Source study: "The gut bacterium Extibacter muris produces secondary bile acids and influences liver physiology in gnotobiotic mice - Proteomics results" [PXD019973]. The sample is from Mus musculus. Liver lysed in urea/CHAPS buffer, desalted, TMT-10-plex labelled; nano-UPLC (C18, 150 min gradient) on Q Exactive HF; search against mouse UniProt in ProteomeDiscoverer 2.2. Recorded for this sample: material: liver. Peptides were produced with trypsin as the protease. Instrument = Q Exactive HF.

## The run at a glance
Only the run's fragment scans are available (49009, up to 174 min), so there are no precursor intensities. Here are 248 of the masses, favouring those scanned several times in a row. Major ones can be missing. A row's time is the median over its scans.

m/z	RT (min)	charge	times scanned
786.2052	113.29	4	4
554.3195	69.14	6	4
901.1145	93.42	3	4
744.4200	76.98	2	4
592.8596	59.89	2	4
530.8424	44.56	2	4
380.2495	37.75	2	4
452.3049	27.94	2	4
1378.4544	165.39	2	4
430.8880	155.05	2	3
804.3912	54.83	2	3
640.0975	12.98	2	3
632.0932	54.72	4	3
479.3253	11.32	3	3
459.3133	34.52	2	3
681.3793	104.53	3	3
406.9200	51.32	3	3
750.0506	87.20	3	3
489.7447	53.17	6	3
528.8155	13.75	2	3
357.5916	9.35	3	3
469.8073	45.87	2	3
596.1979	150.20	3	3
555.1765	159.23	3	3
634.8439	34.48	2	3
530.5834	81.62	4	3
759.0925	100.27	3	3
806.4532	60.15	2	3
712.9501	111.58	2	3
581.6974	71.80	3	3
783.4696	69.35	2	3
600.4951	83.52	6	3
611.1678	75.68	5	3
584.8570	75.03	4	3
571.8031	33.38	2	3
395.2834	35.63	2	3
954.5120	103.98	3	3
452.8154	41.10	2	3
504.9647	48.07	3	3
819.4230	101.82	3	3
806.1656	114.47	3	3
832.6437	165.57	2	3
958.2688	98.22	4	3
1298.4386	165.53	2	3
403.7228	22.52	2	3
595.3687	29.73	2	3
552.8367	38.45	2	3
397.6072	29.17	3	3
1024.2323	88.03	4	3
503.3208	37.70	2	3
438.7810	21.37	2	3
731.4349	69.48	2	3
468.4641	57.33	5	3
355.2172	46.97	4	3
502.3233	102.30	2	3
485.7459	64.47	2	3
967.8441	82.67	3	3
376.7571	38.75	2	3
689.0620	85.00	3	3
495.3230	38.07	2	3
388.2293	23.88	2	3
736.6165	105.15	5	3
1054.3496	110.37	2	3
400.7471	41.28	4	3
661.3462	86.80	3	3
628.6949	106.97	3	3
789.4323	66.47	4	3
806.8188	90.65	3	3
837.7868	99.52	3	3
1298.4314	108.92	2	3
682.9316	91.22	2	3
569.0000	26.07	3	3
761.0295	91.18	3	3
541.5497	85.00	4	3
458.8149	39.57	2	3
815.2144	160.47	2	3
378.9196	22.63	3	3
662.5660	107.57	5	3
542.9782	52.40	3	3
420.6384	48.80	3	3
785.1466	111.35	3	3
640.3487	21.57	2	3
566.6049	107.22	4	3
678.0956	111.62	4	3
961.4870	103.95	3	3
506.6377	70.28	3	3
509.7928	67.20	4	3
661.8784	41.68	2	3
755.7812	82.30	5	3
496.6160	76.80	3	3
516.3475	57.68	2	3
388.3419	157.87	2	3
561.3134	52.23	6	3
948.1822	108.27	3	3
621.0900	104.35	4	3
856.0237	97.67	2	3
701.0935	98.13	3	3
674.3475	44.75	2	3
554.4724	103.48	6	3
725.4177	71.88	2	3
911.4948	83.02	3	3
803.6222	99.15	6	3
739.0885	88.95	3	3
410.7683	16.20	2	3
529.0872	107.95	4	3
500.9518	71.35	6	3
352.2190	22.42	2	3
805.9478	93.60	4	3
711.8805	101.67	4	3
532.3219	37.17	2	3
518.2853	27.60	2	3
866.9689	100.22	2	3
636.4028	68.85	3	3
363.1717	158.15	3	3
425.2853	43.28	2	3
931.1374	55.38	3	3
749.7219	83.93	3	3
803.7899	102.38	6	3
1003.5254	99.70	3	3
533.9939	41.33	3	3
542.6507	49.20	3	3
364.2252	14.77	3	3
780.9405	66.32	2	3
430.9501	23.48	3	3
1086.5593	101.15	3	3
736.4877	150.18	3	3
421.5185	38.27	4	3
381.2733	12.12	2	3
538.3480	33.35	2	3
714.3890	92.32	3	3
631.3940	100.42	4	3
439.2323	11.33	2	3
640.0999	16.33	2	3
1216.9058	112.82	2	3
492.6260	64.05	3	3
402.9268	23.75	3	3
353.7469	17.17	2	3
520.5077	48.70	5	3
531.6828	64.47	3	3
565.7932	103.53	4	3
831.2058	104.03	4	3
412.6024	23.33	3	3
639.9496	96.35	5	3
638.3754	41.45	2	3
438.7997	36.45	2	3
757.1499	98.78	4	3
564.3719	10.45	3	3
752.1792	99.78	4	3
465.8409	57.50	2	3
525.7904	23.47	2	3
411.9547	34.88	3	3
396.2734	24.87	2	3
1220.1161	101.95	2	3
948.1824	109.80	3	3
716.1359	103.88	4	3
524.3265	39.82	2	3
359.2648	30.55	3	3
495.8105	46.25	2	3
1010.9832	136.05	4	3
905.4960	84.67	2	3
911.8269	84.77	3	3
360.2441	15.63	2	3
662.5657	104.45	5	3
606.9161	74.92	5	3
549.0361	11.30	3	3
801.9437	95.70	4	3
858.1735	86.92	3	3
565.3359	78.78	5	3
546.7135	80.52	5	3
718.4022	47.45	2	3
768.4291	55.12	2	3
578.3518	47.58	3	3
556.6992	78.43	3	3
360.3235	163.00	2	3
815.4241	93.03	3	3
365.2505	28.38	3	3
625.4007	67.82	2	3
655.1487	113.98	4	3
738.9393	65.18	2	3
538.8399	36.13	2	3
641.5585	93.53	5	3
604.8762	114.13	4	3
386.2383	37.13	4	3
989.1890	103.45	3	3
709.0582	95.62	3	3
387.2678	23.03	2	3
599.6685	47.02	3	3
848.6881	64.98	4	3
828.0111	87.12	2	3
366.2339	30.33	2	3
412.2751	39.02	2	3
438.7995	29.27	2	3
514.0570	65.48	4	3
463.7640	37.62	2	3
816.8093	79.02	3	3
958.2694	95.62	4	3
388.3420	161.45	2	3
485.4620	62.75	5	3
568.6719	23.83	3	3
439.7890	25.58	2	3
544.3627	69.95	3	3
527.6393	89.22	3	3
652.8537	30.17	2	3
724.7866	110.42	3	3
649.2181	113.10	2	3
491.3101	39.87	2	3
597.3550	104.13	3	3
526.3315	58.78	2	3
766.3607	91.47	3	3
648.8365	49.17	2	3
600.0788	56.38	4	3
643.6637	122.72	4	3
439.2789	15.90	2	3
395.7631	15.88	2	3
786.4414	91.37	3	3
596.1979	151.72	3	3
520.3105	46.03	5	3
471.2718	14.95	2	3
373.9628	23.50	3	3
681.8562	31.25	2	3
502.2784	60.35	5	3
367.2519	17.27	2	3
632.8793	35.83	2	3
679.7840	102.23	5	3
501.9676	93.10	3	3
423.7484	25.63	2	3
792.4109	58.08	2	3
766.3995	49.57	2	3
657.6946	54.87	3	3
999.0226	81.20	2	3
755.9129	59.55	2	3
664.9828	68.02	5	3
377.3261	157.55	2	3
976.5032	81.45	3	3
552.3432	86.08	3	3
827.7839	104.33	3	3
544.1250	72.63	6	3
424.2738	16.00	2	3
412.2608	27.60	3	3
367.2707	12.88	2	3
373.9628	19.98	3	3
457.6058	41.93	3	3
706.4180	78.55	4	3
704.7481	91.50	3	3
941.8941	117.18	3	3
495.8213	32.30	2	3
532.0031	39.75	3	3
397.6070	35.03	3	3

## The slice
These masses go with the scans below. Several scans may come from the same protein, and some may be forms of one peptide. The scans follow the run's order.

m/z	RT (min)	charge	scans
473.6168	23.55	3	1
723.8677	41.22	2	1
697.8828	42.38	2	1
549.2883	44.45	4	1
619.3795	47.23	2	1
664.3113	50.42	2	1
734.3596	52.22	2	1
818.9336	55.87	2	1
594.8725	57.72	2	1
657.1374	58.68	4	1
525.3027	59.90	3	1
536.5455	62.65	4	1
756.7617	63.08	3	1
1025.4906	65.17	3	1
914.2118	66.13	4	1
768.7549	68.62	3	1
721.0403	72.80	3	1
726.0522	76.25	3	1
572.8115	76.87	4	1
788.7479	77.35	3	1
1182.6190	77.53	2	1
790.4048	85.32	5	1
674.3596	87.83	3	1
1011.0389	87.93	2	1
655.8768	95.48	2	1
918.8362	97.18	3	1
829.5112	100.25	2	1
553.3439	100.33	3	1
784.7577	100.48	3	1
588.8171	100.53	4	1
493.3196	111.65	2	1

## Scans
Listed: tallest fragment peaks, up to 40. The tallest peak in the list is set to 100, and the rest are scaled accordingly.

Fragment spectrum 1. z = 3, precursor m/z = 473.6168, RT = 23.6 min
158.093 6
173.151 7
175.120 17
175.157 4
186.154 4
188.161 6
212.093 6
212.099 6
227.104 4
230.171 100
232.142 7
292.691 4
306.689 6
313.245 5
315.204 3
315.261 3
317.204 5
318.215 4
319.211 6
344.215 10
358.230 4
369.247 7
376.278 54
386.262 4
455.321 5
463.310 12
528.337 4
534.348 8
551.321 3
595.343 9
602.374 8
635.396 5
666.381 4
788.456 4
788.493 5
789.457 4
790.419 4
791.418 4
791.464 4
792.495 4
Labelled peaks: 376.28 (y1 +K(+229.16)), 463.31 (y2 +S), 534.35 (y3 +A), 635.40 (y4 +T), 306.69 (b3²⁺ +(+229.16)-RPE), 595.34 (b3-NH3), 666.38 (b4-NH3), 230.17 (intact tag)
Top candidate: (+229.16)-RPEATTASK(+229.16)
P(correct): 99%

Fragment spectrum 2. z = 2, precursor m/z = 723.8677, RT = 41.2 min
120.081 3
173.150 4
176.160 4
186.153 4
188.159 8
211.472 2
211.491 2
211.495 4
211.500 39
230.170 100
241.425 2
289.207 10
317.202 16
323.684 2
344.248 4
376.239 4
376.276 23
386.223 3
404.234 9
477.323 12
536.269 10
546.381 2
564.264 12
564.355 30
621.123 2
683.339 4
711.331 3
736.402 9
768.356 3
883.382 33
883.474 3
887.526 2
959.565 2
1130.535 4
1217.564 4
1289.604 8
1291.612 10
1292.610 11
Labelled peaks: 376.28 (y1 +K(+229.16)), 477.32 (y2 +T), 564.36 (y3 +S), 736.40 (y5 +GD), 883.47 (y6 +F), 1130.54 (y8 +SC(+57.02)), 317.20 (b1 +(+229.16)-S), 404.23 (b2 +S), 564.26 (b3 +C(+57.02)), 711.33 (b4 +F), 768.36 (b5 +G), 883.38 (b6 +D), 386.22 (b2-H2O), 289.21 (a1), 376.24 (a2), 536.27 (a3), 683.34 (a4), 120.08 (Imm-F), 230.17 (intact tag)
Top candidate: (+229.16)-SSC(+57.02)FGDSTK(+229.16)
P(correct): 99%

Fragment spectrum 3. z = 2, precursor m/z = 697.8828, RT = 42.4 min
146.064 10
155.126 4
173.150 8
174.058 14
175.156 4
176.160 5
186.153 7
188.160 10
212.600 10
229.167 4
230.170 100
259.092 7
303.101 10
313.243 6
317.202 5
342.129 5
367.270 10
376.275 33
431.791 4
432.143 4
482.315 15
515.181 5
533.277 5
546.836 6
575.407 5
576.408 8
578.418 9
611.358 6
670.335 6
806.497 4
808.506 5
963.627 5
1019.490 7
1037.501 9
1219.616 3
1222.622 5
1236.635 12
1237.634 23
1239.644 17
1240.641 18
Labelled peaks: 376.28 (y1 +K(+229.16)), 963.63 (y4 +TEK(+229.16)), 482.32 (y4²⁺), 546.84 (y5²⁺ +E), 611.36 (y6²⁺ +E), 174.06 (b1 +(+42.01)-M), 303.10 (b2 +E), 432.14 (b3 +E), 1019.49 (b6 +TEK(+229.16)), 515.18 (b4-H2O), 146.06 (a1), 230.17 (intact tag)
Top candidate: (+42.01)-MEETEK(+229.16)K(+229.16)
P(correct): 95%

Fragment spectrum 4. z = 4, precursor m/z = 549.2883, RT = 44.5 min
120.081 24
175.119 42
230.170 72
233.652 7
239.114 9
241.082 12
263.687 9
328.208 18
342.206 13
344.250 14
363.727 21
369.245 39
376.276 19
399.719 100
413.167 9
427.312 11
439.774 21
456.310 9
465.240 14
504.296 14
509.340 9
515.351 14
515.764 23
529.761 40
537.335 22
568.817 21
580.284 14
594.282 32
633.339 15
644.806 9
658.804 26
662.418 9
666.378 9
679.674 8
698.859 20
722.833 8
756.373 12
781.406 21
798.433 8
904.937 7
Labelled peaks: 175.12 (y1 +R), 439.77 (y5²⁺), 504.30 (y6²⁺ +E), 568.82 (y7²⁺ +E), 633.34 (y8²⁺ +E), 698.86 (y9²⁺ +M), 756.37 (y10²⁺ +D), 904.94 (y13²⁺ +PAE), 342.21 (b4²⁺), 798.43 (b5 +D), 399.72 (b5²⁺), 465.24 (b6²⁺ +M), 529.76 (b7²⁺ +E), 594.28 (b8²⁺ +E), 658.80 (b9²⁺ +E), 722.83 (b10²⁺ +Q), 515.35 (y2-NH3), 662.42 (y3-NH3), 233.65 (b2-NH3²⁺), 537.34 (b3-NH3), 666.38 (b4-NH3), 781.41 (b5-NH3), 413.17 (int(PAED)), 120.08 (Imm-F), 230.17 (intact tag)
Top candidate: (+229.16)-RPAEDMEEEQAFK(+229.16)R
P(correct): 99%

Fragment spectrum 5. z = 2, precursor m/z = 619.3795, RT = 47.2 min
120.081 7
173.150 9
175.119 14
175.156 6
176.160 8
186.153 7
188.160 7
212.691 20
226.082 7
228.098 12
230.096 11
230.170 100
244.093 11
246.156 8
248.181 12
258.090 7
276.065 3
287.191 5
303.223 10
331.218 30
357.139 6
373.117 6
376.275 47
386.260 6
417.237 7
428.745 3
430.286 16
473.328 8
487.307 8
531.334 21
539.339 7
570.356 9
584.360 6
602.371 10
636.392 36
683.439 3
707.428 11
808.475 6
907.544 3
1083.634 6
Labelled peaks: 376.28 (y1 +K(+229.16)), 539.34 (y2 +Y), 636.39 (y3 +P), 707.43 (y4 +A), 808.48 (y5 +T), 907.54 (y6 +V), 331.22 (b1 +(+229.16)-T), 430.29 (b2 +V), 531.33 (b3 +T), 602.37 (b4 +A), 584.36 (b4-H2O), 303.22 (a1), 230.17 (intact tag)
Top candidate: (+229.16)-TVTAPYK(+229.16)
P(correct): 99%

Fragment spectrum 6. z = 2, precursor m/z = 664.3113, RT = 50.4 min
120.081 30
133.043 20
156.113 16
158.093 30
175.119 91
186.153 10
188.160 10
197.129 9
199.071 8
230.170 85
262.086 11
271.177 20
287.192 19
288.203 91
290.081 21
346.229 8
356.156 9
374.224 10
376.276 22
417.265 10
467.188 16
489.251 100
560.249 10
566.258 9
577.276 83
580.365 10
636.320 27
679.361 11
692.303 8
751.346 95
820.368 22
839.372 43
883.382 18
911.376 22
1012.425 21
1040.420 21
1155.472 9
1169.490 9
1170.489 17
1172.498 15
Labelled peaks: 175.12 (y1 +R), 288.20 (y2 +L), 577.28 (y4 +C(+57.02)E), 692.30 (y5 +D), 839.37 (y6 +F), 287.19 (b1 +(+229.16)-G), 374.22 (b2 +S), 489.25 (b3 +D), 636.32 (b4 +F), 751.35 (b5 +D), 911.38 (b6 +C(+57.02)), 1040.42 (b7 +E), 158.09 (y1-NH3), 271.18 (y2-NH3), 560.25 (y4-NH3), 346.23 (a2), 883.38 (a6), 1012.43 (a7), 262.09 (int(C(+57.02)E-CO)), 290.08 (int(C(+57.02)E)), 120.08 (Imm-F), 133.04 (Imm-C(cam)), 230.17 (intact tag)
Top candidate: (+229.16)-GSDFDC(+57.02)ELR
P(correct): 99%

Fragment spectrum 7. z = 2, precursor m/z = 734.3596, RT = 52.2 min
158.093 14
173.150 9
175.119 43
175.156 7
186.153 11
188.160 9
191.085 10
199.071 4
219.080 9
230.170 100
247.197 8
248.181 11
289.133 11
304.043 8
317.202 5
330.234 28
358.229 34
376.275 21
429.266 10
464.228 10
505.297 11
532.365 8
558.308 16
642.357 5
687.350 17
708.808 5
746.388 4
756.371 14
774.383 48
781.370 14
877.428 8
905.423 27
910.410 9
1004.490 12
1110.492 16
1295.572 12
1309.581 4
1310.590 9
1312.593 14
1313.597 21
Labelled peaks: 175.12 (y1 +R), 464.23 (y4 +ASM), 781.37 (y7 +SMV), 910.41 (y8 +E), 1110.49 (y10 +AE), 358.23 (b1 +(+229.16)-Q), 429.27 (b2 +A), 558.31 (b3 +E), 687.35 (b4 +E), 774.38 (b5 +S), 905.42 (b6 +M), 1004.49 (b7 +V), 158.09 (y1-NH3), 289.13 (y2-NH3), 756.37 (b5-H2O), 330.23 (a1), 746.39 (a5), 877.43 (a6), 191.09 (int(SM-CO)), 219.08 (int(SM)), 230.17 (intact tag)
Top candidate: (+229.16)-QAEESMVASMR
P(correct): 99%

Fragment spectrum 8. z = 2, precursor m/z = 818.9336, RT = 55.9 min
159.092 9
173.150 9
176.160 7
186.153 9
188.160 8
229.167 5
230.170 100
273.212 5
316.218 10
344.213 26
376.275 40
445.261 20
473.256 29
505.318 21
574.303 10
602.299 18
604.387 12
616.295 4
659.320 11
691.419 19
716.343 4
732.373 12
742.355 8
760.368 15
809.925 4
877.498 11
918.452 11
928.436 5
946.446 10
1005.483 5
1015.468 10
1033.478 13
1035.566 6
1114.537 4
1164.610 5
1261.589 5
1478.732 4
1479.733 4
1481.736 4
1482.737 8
Labelled peaks: 376.28 (y1 +K(+229.16)), 505.32 (y2 +E), 604.39 (y3 +V), 691.42 (y4 +S), 877.50 (y5 +W), 1035.57 (y7 +GT), 1164.61 (y8 +E), 344.21 (b1 +(+229.16)-N), 473.26 (b2 +E), 602.30 (b3 +E), 659.32 (b4 +G), 760.37 (b5 +T), 946.45 (b6 +W), 1033.48 (b7 +S), 1261.59 (b9 +VE), 742.36 (b5-H2O), 928.44 (b6-H2O), 1015.47 (b7-H2O), 1114.54 (b8-H2O), 316.22 (a1), 445.26 (a2), 574.30 (a3), 732.37 (a5), 918.45 (a6), 1005.48 (a7), 809.93 (precursor-H2O²⁺), 159.09 (Imm-W), 230.17 (intact tag)
Top candidate: (+229.16)-NEEGTWSVEK(+229.16)
P(correct): 99%

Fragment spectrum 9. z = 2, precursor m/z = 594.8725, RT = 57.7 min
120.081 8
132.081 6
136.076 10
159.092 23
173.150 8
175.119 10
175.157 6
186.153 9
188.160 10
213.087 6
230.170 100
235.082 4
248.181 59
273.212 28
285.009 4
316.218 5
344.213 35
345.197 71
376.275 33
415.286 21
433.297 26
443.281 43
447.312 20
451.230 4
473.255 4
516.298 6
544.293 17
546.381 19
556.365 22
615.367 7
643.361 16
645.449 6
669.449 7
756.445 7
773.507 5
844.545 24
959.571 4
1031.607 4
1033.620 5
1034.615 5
Labelled peaks: 376.28 (y1 +K(+229.16)), 433.30 (y2 +G), 546.38 (y3 +I), 645.45 (y4 +V), 773.51 (y6 +GA), 844.55 (y7 +A), 345.20 (b1 +(+229.16)-N(+0.98)), 473.26 (b3 +AG), 544.29 (b4 +A), 643.36 (b5 +V), 756.45 (b6 +I), 415.29 (y2-H2O), 516.30 (a4), 615.37 (a5), 230.17 (intact tag)
Top candidate: (+229.16)-N(+0.98)AGAVIGK(+229.16)
P(correct): 99%

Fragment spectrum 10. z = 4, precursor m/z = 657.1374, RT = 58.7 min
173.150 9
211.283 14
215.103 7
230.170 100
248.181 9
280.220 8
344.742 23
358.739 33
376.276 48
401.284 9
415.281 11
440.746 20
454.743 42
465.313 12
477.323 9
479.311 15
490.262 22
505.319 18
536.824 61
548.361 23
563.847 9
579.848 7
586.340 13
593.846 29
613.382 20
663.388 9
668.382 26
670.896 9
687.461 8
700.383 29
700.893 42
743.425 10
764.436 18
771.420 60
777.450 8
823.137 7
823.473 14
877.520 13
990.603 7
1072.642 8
Labelled peaks: 376.28 (y1 +K(+229.16)), 505.32 (y2 +E), 668.38 (y3 +Y), 563.85 (y5²⁺ +TK(+229.16)), 613.38 (y6²⁺ +V), 670.90 (y7²⁺ +D), 777.45 (y9²⁺ +NV), 358.74 (b2²⁺ +(+229.16)-K(+229.16)E), 415.28 (b3²⁺ +L), 479.31 (b4²⁺ +Q), 1072.64 (b5 +D), 536.82 (b5²⁺), 593.85 (b6²⁺ +N), 700.89 (b8²⁺ +VD), 215.10 (int(VD)), 230.17 (intact tag)
Top candidate: (+229.16)-K(+229.16)ELQDNVDVTK(+229.16)YEK(+229.16)
P(correct): 99%

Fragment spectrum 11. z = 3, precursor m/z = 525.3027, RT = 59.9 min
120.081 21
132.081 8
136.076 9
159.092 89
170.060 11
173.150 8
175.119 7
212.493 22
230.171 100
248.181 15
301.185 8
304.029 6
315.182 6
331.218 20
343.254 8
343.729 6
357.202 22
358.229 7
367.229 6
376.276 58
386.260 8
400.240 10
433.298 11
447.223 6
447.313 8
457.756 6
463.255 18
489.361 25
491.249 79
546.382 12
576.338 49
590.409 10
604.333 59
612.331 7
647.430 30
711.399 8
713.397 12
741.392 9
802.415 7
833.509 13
Labelled peaks: 376.28 (y1 +K(+229.16)), 489.36 (y2 +L), 590.41 (y3 +T), 647.43 (y4 +G), 833.51 (y5 +W), 331.22 (b1 +(+229.16)-T), 491.25 (b2 +C(+57.02)), 604.33 (b3 +L), 741.39 (b4 +H), 463.26 (a2), 576.34 (a3), 713.40 (a4), 159.09 (Imm-W), 230.17 (intact tag)
Top candidate: (+229.16)-TC(+57.02)LHWGTLK(+229.16)
P(correct): 99%

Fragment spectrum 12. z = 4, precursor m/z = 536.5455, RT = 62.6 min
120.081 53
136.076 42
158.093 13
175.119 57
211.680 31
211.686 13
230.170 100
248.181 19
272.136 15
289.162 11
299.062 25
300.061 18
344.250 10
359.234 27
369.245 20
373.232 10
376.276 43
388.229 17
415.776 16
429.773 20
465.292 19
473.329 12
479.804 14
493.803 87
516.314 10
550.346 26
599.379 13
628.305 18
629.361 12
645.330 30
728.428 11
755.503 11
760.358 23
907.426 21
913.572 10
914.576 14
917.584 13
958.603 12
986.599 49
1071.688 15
Labelled peaks: 175.12 (y1 +R), 289.16 (y2 +N), 388.23 (y3 +V), 645.33 (y5 +QE), 760.36 (y6 +D), 907.43 (y7 +F), 373.23 (b4²⁺), 429.77 (b5²⁺ +I), 465.29 (b6²⁺ +A), 986.60 (b7 +G), 493.80 (b7²⁺), 550.35 (b8²⁺ +L), 158.09 (y1-NH3), 272.14 (y2-NH3), 628.31 (y5-NH3), 629.36 (b3-NH3), 728.43 (b4-NH3), 958.60 (a7), 120.08 (Imm-F), 136.08 (Imm-Y), 230.17 (intact tag)
Top candidate: (+229.16)-RPYVIAGLHFDQEVNR
P(correct): 99%

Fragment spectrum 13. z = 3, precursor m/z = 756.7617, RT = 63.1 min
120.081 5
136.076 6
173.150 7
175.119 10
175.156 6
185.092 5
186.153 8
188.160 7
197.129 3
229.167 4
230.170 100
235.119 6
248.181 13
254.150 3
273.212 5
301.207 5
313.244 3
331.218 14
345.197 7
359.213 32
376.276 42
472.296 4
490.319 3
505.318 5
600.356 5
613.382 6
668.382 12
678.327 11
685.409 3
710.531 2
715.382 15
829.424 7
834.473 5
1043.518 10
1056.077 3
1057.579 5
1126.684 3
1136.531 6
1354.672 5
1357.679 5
Against scan 10, this peptide measures about 357.26 Da lighter. The peaks in common include that scan's y1, y2, y3 and y6²⁺. Shifted by that mass: scan 10's b5 to 715.38 (b4 here).
Labelled peaks: 376.28 (y1 +K(+229.16)), 505.32 (y2 +E), 668.38 (y3 +Y), 1126.68 (y5 +TK(+229.16)), 613.38 (y6²⁺ +V), 359.21 (b1 +(+229.16)-E), 472.30 (b2 +L), 600.36 (b3 +Q), 715.38 (b4 +D), 829.42 (b5 +N), 1043.52 (b7 +VD), 331.22 (a1), 136.08 (Imm-Y), 230.17 (intact tag)
Top candidate: (+229.16)-ELQDNVDVTK(+229.16)YEK(+229.16)
P(correct): 99%

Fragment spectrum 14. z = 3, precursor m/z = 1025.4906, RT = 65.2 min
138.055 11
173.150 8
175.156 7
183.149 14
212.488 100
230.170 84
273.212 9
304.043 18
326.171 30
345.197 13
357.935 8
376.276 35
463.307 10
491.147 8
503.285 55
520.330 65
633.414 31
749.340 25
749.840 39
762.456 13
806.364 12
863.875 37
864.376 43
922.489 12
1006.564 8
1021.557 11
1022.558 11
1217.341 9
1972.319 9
Labelled peaks: 376.28 (y1 +K(+229.16)), 463.31 (y2 +S), 520.33 (y3 +G), 633.41 (y4 +I), 762.46 (y5 +E), 922.49 (y6 +C(+57.02)), 1021.56 (y7 +V), 345.20 (b1 +(+229.16)-D), 503.29 (b5²⁺), 749.34 (b9²⁺), 806.36 (b10²⁺ +N), 863.88 (b11²⁺ +D), 326.17 (int(DPI)), 230.17 (intact tag), 749.84 (b9²⁺ iso1), 864.38 (b11²⁺ iso1), 1022.56 (y7 iso1)
Top candidate: (+229.16)-DK(+229.16)STDC(+57.02)C(+57.02)GDNDPIDVC(+57.02)EIGSK(+229.16) at M+2
P(correct): 99%

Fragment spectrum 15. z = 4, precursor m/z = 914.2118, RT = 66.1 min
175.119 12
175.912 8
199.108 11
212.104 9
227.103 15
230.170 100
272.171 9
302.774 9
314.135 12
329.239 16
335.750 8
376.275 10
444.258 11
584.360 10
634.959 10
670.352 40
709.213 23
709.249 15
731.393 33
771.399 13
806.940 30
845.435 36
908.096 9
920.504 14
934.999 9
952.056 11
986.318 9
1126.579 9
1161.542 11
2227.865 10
Labelled peaks: 175.12 (y1 +R), 272.17 (y2 +P), 444.26 (y4 +AT), 670.35 (y6 +PE), 771.40 (y7 +T), 1161.54 (y11), 329.24 (b1 +(+229.16)-V), 731.39 (b4 +SWE), 845.44 (b5 +N), 1126.58 (b8 +PSP), 806.94 (b10²⁺ +EK(+229.16)), 199.11 (int(TP)), 212.10 (int(NP)), 227.10 (int(PE)), 314.14 (int(SPE)), 584.36 (int(PEK(+229.16))), 230.17 (intact tag)
Top candidate: (+229.16)-VSWENPSPEK(+229.16)PSAPESAQLSSSETPEATPR
P(correct): 90%

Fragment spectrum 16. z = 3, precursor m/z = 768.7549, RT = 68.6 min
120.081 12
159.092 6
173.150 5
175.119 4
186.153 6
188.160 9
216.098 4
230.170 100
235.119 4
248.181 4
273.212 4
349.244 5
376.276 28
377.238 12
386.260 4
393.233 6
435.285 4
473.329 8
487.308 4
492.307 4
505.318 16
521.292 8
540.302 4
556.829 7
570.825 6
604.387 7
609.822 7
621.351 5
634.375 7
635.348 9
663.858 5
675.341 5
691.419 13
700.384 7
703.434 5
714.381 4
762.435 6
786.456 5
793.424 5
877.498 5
Against scan 8, this peptide measures about 667.39 Da heavier. Shared peaks include scan 8's y1, y2, y3, y4 and y5.
Labelled peaks: 376.28 (y1 +K(+229.16)), 505.32 (y2 +E), 604.39 (y3 +V), 691.42 (y4 +S), 877.50 (y5 +W), 377.24 (b1 +(+229.16)-F), 540.30 (b2 +Y), 570.83 (b5²⁺ +K(+229.16)NE), 635.35 (b6²⁺ +E), 663.86 (b7²⁺ +G), 714.38 (b8²⁺ +T), 487.31 (y2-H2O), 349.24 (a1), 120.08 (Imm-F), 159.09 (Imm-W), 230.17 (intact tag)
Top candidate: (+229.16)-FYK(+229.16)NEEGTWSVEK(+229.16)
P(correct): 99%

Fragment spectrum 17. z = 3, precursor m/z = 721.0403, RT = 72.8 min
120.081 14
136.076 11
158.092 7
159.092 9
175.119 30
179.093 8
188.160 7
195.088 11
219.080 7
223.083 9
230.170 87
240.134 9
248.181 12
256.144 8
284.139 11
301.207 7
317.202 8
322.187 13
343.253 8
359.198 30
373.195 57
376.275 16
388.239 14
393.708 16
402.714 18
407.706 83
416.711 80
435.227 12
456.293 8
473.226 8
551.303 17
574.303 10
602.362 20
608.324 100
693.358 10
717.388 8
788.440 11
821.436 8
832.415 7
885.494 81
Labelled peaks: 175.12 (y1 +R), 602.36 (y6), 788.44 (y7 +W), 885.49 (y8 +P), 301.21 (b1 +(+229.16)-A), 388.24 (b2 +S), 551.30 (b3 +Y), 608.32 (b4 +G), 373.20 (b5²⁺ +H), 832.42 (b6 +S), 416.71 (b6²⁺), 158.09 (y1-NH3), 407.71 (b6-H2O²⁺), 473.23 (b7-H2O²⁺), 195.09 (int(GH)), 219.08 (int(SM)), 256.14 (int(PW-CO)), 284.14 (int(PW)), 136.08 (Imm-Y), 159.09 (Imm-W), 230.17 (intact tag)
Top candidate: (+229.16)-ASYGHSMVVDPWGTVVAR
P(correct): 99%

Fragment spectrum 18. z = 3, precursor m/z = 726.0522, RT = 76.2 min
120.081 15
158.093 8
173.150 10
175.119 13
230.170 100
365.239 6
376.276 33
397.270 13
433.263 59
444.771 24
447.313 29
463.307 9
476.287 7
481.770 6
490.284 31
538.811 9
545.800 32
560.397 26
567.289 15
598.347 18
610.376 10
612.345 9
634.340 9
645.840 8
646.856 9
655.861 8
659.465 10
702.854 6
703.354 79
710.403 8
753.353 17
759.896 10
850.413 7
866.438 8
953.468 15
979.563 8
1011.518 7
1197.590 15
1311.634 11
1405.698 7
Labelled peaks: 175.12 (y1 +R), 567.29 (y5), 753.35 (y7 +GE), 866.44 (y8 +L), 953.47 (y9 +S), 1197.59 (y11 +PF), 1311.63 (y12 +N), 433.26 (b3²⁺ +(+229.16)-YK(+229.16)D), 979.56 (b4 +N), 490.28 (b4²⁺), 538.81 (b5²⁺ +P), 612.35 (b6²⁺ +F), 655.86 (b7²⁺ +S), 158.09 (y1-NH3), 481.77 (b4-NH3²⁺), 646.86 (b7-H2O²⁺), 365.24 (a1), 120.08 (Imm-F), 230.17 (intact tag)
Top candidate: (+229.16)-YK(+229.16)DNPFSLGETFGSR
P(correct): 99%

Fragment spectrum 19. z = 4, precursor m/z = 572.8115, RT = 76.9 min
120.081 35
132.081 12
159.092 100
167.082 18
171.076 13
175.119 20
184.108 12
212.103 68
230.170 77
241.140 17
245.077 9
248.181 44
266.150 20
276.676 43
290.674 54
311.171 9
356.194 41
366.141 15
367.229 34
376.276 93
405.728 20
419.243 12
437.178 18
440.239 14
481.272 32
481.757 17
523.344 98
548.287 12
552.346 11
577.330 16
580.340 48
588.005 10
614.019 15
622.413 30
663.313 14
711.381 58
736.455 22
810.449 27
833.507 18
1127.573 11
Labelled peaks: 376.28 (y1 +K(+229.16)), 523.34 (y2 +F), 622.41 (y3 +V), 736.46 (y4 +N), 833.51 (y5 +P), 367.23 (b1 +(+229.16)-H), 481.27 (b2 +N), 241.14 (b2²⁺), 580.34 (b3 +V), 290.67 (b3²⁺), 711.38 (b4 +M), 356.19 (b4²⁺), 810.45 (b5 +V), 405.73 (b5²⁺), 1127.57 (b8 +STE), 440.24 (b6-H2O²⁺), 552.35 (a3), 184.11 (int(PN-CO)), 212.10 (int(PN)), 311.17 (int(PNV)), 120.08 (Imm-F), 159.09 (Imm-W), 230.17 (intact tag)
Top candidate: (+229.16)-HNVMVSTEWAAPNVFK(+229.16)
P(correct): 99%

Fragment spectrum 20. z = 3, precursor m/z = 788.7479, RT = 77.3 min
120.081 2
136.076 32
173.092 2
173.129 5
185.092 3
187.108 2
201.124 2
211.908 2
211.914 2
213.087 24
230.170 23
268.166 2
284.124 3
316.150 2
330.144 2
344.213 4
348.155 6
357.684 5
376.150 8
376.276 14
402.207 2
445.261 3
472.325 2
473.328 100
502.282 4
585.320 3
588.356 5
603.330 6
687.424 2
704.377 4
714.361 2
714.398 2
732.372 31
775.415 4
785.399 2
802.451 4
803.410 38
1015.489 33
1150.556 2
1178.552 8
Labelled peaks: 376.28 (y1 +K(+229.16)), 473.33 (y2 +P), 588.36 (y3 +D), 687.42 (y4 +V), 802.45 (y5 +D), 344.21 (b1 +(+229.16)-N), 445.26 (b2 +T), 502.28 (b3 +G), 603.33 (b4 +T), 732.37 (b5 +E), 803.41 (b6 +A), 1015.49 (b8 +PD), 1178.55 (b9 +Y), 585.32 (b4-H2O), 714.36 (b5-H2O), 785.40 (b6-H2O), 704.38 (a5), 775.42 (a6), 1150.56 (a9), 173.09 (int(AT)), 173.13 (int(TV-CO)), 185.09 (int(PD-CO)), 201.12 (int(TV)), 213.09 (int(PD)), 284.12 (int(APD)), 316.15 (int(TVD)), 376.15 (int(PDY)), 136.08 (Imm-Y), 230.17 (intact tag)
Top candidate: (+229.16)-NTGTEAPDYLATVDVDPK(+229.16)
P(correct): 99%

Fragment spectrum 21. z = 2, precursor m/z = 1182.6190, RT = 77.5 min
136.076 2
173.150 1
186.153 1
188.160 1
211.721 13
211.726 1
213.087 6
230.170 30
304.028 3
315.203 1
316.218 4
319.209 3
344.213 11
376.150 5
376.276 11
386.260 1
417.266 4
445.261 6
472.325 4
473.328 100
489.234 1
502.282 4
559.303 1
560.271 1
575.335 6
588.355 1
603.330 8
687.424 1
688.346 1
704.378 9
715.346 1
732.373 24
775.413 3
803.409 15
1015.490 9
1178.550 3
Same neutral mass as scan 20, in a different charge state and at about the same time. Shared peaks include that scan's b5, b6, b8, b9, y1, y2, y3 and y4.
Labelled peaks: 376.28 (y1 +K(+229.16)), 473.33 (y2 +P), 588.36 (y3 +D), 687.42 (y4 +V), 344.21 (b1 +(+229.16)-N), 445.26 (b2 +T), 502.28 (b3 +G), 603.33 (b4 +T), 732.37 (b5 +E), 803.41 (b6 +A), 1015.49 (b8 +PD), 1178.55 (b9 +Y), 715.35 (b5-NH3), 316.22 (a1), 417.27 (a2), 575.34 (a4), 704.38 (a5), 775.41 (a6), 213.09 (int(PD)), 376.15 (int(PDY)), 489.23 (int(PDYL)), 560.27 (int(PDYLA)), 136.08 (Imm-Y), 230.17 (intact tag)
Top candidate: (+229.16)-NTGTEAPDYLATVDVDPK(+229.16)
P(correct): 99%

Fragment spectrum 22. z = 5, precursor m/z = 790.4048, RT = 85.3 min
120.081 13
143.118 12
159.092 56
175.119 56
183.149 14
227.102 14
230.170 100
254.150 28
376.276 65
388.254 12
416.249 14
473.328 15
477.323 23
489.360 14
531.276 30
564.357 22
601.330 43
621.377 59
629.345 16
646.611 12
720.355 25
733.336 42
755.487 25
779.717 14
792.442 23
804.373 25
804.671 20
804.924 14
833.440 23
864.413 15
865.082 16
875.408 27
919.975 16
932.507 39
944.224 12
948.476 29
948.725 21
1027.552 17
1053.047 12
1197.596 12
Labelled peaks: 175.12 (y1 +R), 601.33 (y5), 792.44 (y14²⁺), 416.25 (b1 +(+229.16)-W), 531.28 (b2 +D), 733.34 (b4 +SD), 804.37 (b5 +A), 875.41 (b6 +A), 1027.55 (y9-NH3), 388.25 (a1), 159.09 (Imm-W), 230.17 (intact tag)
Top candidate: (+229.16)-WDSDAAWGMDRVEEK(+229.16)EPEVTISSIRPISER at M+1
P(correct): 90%

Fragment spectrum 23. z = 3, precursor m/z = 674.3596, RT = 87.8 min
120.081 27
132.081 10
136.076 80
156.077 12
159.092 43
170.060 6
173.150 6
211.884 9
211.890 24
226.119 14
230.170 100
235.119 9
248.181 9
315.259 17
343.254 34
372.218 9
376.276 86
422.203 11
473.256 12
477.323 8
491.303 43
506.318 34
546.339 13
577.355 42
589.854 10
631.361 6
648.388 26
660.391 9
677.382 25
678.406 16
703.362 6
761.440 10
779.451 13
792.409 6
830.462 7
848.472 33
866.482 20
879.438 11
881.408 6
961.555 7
Labelled peaks: 376.28 (y1 +K(+229.16)), 491.30 (y2 +D), 677.38 (y3 +W), 792.41 (y4 +D), 879.44 (y5 +S), 343.25 (b1 +(+229.16)-L), 506.32 (b2 +Y), 577.36 (b3 +A), 678.41 (b4 +T), 779.45 (b5 +T), 866.48 (b6 +S), 660.39 (b4-H2O), 761.44 (b5-H2O), 848.47 (b6-H2O), 961.56 (b7-H2O), 315.26 (a1), 136.08 (Imm-Y), 159.09 (Imm-W), 230.17 (intact tag)
Top candidate: (+229.16)-LYATTSLYSDWDK(+229.16)
P(correct): 99%

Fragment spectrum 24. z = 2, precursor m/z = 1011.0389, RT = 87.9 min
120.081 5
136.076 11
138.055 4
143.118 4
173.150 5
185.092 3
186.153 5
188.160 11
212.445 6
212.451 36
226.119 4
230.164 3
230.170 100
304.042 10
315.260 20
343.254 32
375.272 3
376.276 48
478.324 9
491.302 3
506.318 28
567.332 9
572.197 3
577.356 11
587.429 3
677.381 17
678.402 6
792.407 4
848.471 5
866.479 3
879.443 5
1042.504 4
Same neutral mass as scan 23, in a different charge state and at about the same time. Recurring here: that scan's b3, b4, b6, y1, y2, y3, y4 and y5.
Labelled peaks: 376.28 (y1 +K(+229.16)), 491.30 (y2 +D), 677.38 (y3 +W), 792.41 (y4 +D), 879.44 (y5 +S), 1042.50 (y6 +Y), 343.25 (b1 +(+229.16)-L), 506.32 (b2 +Y), 577.36 (b3 +A), 678.40 (b4 +T), 866.48 (b6 +TS), 848.47 (b6-H2O), 315.26 (a1), 478.32 (a2), 136.08 (Imm-Y), 230.17 (intact tag)
Top candidate: (+229.16)-LYATTSLYSDWDK(+229.16)
P(correct): 99%

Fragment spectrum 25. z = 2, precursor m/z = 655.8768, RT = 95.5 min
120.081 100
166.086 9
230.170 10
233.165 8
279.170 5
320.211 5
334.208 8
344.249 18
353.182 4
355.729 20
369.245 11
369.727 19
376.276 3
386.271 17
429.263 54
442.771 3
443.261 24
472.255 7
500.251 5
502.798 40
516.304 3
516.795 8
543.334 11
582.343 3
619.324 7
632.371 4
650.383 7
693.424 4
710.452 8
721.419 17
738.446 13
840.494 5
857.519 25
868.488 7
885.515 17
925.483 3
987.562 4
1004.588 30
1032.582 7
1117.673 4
Labelled peaks: 166.09 (y1 +F), 279.17 (y2 +L), 925.48 (y8), 386.27 (b1 +(+229.16)-R), 334.21 (b4²⁺ +PPS), 738.45 (b5 +A), 369.73 (b5²⁺), 885.52 (b6 +F), 443.26 (b6²⁺), 1032.58 (b7 +F), 516.80 (b7²⁺), 650.38 (b4-NH3), 721.42 (b5-NH3), 868.49 (b6-NH3), 710.45 (a5), 857.52 (a6), 1004.59 (a7), 353.18 (int(PPSA)), 500.25 (int(PPSAF)), 120.08 (Imm-F), 230.17 (intact tag)
Top candidate: (+229.16)-RPPSAFFLF
P(correct): 99%

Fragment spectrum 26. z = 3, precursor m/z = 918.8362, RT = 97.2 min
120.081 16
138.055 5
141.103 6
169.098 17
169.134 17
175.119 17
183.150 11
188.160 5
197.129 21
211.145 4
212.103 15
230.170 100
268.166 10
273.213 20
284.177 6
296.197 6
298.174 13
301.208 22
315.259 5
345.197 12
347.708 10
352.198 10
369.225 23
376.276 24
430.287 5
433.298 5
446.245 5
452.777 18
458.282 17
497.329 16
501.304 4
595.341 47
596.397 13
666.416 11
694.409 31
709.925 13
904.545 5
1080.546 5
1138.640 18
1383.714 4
Labelled peaks: 175.12 (y1 +R), 369.23 (y3 +PP), 1138.64 (y10), 1383.71 (y12 +MN), 345.20 (b1 +(+229.16)-D), 458.28 (b2 +L), 595.34 (b3 +H), 298.17 (b3²⁺), 694.41 (b4 +V), 347.71 (b4²⁺), 904.55 (b6 +PI), 452.78 (b6²⁺), 501.30 (b7²⁺ +P), 352.20 (y3-NH3), 430.29 (a2), 666.42 (a4), 141.10 (int(PA-CO)), 169.10 (int(PA)), 169.13 (int(VP-CO)), 183.15 (int(PI-CO)), 197.13 (int(VP)), 211.15 (int(PI)), 212.10 (int(NP)), 268.17 (int(PAV)), 120.08 (Imm-F), 230.17 (intact tag)
Top candidate: (+229.16)-DLHVPIPAVAEMNPNVNVFVPPR
P(correct): 90%

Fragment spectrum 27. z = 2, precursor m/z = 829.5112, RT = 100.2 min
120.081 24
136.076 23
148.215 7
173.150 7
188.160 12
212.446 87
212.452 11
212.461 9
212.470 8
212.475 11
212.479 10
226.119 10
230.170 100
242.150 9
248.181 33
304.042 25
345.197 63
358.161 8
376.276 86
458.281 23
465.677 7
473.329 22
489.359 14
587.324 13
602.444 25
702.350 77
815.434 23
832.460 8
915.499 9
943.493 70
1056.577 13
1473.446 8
Labelled peaks: 376.28 (y1 +K(+229.16)), 489.36 (y2 +I), 602.44 (y3 +L), 345.20 (b1 +(+229.16)-D), 458.28 (b2 +L), 587.32 (b3 +E), 702.35 (b4 +D), 815.43 (b5 +L), 943.49 (b6 +Q), 1056.58 (b7 +I), 915.50 (a6), 242.15 (int(LQ)), 358.16 (int(LED)), 230.17 (intact tag)
Top candidate: (+229.16)-DLEDLQILIK(+229.16)
P(correct): 99%

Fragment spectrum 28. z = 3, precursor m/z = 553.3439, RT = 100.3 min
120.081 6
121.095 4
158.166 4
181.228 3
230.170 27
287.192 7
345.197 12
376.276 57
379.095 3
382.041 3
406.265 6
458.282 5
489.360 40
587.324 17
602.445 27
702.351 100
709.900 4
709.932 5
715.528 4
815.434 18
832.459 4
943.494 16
Same neutral mass as scan 27, in a different charge state and at about the same time. Shared peaks include scan 27's b2, b3, b4, b5, b6, y1, y2 and y3.
Labelled peaks: 376.28 (y1 +K(+229.16)), 489.36 (y2 +I), 602.45 (y3 +L), 715.53 (y4 +I), 345.20 (b1 +(+229.16)-D), 458.28 (b2 +L), 587.32 (b3 +E), 702.35 (b4 +D), 815.43 (b5 +L), 943.49 (b6 +Q), 230.17 (intact tag)
Top candidate: (+229.16)-DLEDLQILIK(+229.16)
P(correct): 99%

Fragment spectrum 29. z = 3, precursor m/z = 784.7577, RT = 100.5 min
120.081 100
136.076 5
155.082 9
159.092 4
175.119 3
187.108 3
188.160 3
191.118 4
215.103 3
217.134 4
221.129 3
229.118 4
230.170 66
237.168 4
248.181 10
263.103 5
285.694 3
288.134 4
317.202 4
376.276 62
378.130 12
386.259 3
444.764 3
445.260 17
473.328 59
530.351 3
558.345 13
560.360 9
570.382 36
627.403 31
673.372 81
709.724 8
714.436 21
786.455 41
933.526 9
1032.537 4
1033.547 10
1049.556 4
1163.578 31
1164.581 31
Labelled peaks: 376.28 (y1 +K(+229.16)), 473.33 (y2 +P), 237.17 (y2²⁺), 570.38 (y3 +P), 285.69 (y3²⁺), 627.40 (y4 +G), 714.44 (y5 +S), 317.20 (b1 +(+229.16)-S), 445.26 (b2 +Q), 558.35 (b3 +L), 673.37 (b4 +D), 786.46 (b5 +L), 933.53 (b6 +F), 1163.58 (b8 +DD), 530.35 (a3), 155.08 (int(GP)), 187.11 (int(DV-CO)), 215.10 (int(DV)), 229.12 (int(LD)), 263.10 (int(FD)), 378.13 (int(FDD)), 120.08 (Imm-F), 230.17 (intact tag), 1164.58 (b8 iso1)
Top candidate: (+229.16)-SQLDLFDDVGTFASGPPK(+229.16)
P(correct): 99%

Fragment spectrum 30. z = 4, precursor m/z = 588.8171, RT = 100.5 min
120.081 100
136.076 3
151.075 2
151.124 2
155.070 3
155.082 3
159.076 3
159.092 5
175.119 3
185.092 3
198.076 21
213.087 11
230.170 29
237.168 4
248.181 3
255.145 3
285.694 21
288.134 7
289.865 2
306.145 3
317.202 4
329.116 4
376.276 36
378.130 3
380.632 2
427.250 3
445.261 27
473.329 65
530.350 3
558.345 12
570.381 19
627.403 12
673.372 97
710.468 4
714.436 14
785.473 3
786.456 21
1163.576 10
The same neutral mass as scan 29, at another charge and at about the same time. The peaks in common include that scan's b8, y1, y2, y2²⁺, y3, y3²⁺, y4 and y5.
Labelled peaks: 376.28 (y1 +K(+229.16)), 473.33 (y2 +P), 237.17 (y2²⁺), 570.38 (y3 +P), 285.69 (y3²⁺), 627.40 (y4 +G), 714.44 (y5 +S), 785.47 (y6 +A), 317.20 (b1 +(+229.16)-S), 445.26 (b2 +Q), 558.35 (b3 +L), 673.37 (b4 +D), 786.46 (b5 +L), 1163.58 (b8 +FDD), 427.25 (b2-H2O), 530.35 (a3), 155.08 (int(GP)), 159.08 (int(GT)), 288.13 (int(GTF-H2O)), 306.15 (int(GTF)), 378.13 (int(FDD)), 120.08 (Imm-F), 230.17 (intact tag)
Top candidate: (+229.16)-SQLDLFDDVGTFASGPPK(+229.16)
P(correct): 99%

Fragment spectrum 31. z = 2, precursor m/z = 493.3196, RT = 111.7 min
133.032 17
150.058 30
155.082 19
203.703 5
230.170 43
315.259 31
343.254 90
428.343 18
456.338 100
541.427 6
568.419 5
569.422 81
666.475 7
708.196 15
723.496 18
Labelled peaks: 150.06 (y1 +M), 343.25 (b1 +(+229.16)-L), 456.34 (b2 +I), 569.42 (b3 +L), 666.48 (b4 +P), 723.50 (b5 +G), 315.26 (a1), 428.34 (a2), 541.43 (a3), 155.08 (int(PG)), 230.17 (intact tag)
Top candidate: (+229.16)-LILPGLM
P(correct): 99%

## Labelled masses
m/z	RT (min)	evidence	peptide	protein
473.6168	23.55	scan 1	(+229.16)-RPEATTASK(+229.16)	Txlna
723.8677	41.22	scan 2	(+229.16)-SSC(+57.02)FGDSTK(+229.16)	Selenbp2 (or a close relative)
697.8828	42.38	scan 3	(+42.01)-MEETEK(+229.16)K(+229.16)	Slco1a1
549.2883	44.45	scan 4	(+229.16)-RPAEDMEEEQAFK(+229.16)R	Hnrnpk
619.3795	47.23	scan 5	(+229.16)-TVTAPYK(+229.16)	Acsm5
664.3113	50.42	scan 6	(+229.16)-GSDFDC(+57.02)ELR	Hnrnpk
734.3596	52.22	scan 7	(+229.16)-QAEESMVASMR	Arfgap2
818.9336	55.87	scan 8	(+229.16)-NEEGTWSVEK(+229.16)	Selenbp2
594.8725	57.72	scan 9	(+229.16)-N(+0.98)AGAVIGK(+229.16)	Hnrnpk
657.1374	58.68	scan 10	(+229.16)-K(+229.16)ELQDNVDVTK(+229.16)YEK(+229.16)	Slco1a1
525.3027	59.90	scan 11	(+229.16)-TC(+57.02)LHWGTLK(+229.16)	Slco1a1 (or a close relative)
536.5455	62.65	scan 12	(+229.16)-RPYVIAGLHFDQEVNR	Pcyt2
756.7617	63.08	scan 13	(+229.16)-ELQDNVDVTK(+229.16)YEK(+229.16)	Slco1a1
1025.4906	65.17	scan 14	(+229.16)-DK(+229.16)STDC(+57.02)C(+57.02)GDNDPIDVC(+57.02)EIGSK(+229.16) at M+2	Ppa2
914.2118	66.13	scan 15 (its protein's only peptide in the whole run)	(+229.16)-VSWENPSPEK(+229.16)PSAPESAQLSSSETPEATPR	Plekho2 (rests on one peptide)
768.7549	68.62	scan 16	(+229.16)-FYK(+229.16)NEEGTWSVEK(+229.16)	Selenbp2
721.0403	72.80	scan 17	(+229.16)-ASYGHSMVVDPWGTVVAR	Nit1
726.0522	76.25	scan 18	(+229.16)-YK(+229.16)DNPFSLGETFGSR	Arfgap2
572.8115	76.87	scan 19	(+229.16)-HNVMVSTEWAAPNVFK(+229.16)	Selenbp2 (or a close relative)
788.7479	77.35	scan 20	(+229.16)-NTGTEAPDYLATVDVDPK(+229.16)	Selenbp2 (or a close relative)
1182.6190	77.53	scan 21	(+229.16)-NTGTEAPDYLATVDVDPK(+229.16)	Selenbp2 (or a close relative)
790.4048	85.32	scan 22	(+229.16)-WDSDAAWGMDRVEEK(+229.16)EPEVTISSIRPISER at M+1	Arfgap2
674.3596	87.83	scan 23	(+229.16)-LYATTSLYSDWDK(+229.16)	Selenbp2
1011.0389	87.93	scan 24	(+229.16)-LYATTSLYSDWDK(+229.16)	Selenbp2
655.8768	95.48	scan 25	(+229.16)-RPPSAFFLF	Hmgb1 (or a close relative)
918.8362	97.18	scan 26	(+229.16)-DLHVPIPAVAEMNPNVNVFVPPR	Ighm
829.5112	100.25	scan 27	(+229.16)-DLEDLQILIK(+229.16)	Aco2
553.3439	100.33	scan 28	(+229.16)-DLEDLQILIK(+229.16)	Aco2
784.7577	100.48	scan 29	(+229.16)-SQLDLFDDVGTFASGPPK(+229.16)	Arfgap2
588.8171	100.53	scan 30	(+229.16)-SQLDLFDDVGTFASGPPK(+229.16)	Arfgap2
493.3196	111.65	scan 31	(+229.16)-LILPGLM	a variant or close relative of Selenbp2

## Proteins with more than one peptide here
- Scans 2, 8, 16, 19, 20, 21, 23, 24 and 31: 7 peptides of Selenium-binding protein 2 (Selenbp2, Q63836) or of its close relatives.
- Scans 3, 10, 11 and 13: 4 peptides of Solute carrier organic anion transporter family member 1A1 (Slco1a1, Q9QXZ6). These scans cover residues 1-7, 273-286 and 574-582 of its 670 residues. 1 of the peptides could also come from a close relative.
- Scans 4, 6 and 9: 3 peptides of Heterogeneous nuclear ribonucleoprotein K (Hnrnpk, P61979). These scans cover residues 22-35, 53-60 and 140-148 of its 463 residues.
- Scans 7, 18, 22, 29 and 30: 4 peptides of ADP-ribosylation factor GTPase-activating protein 2 (Arfgap2, Q99K28). These scans cover residues 264-274 and 339-401 of its 520 residues.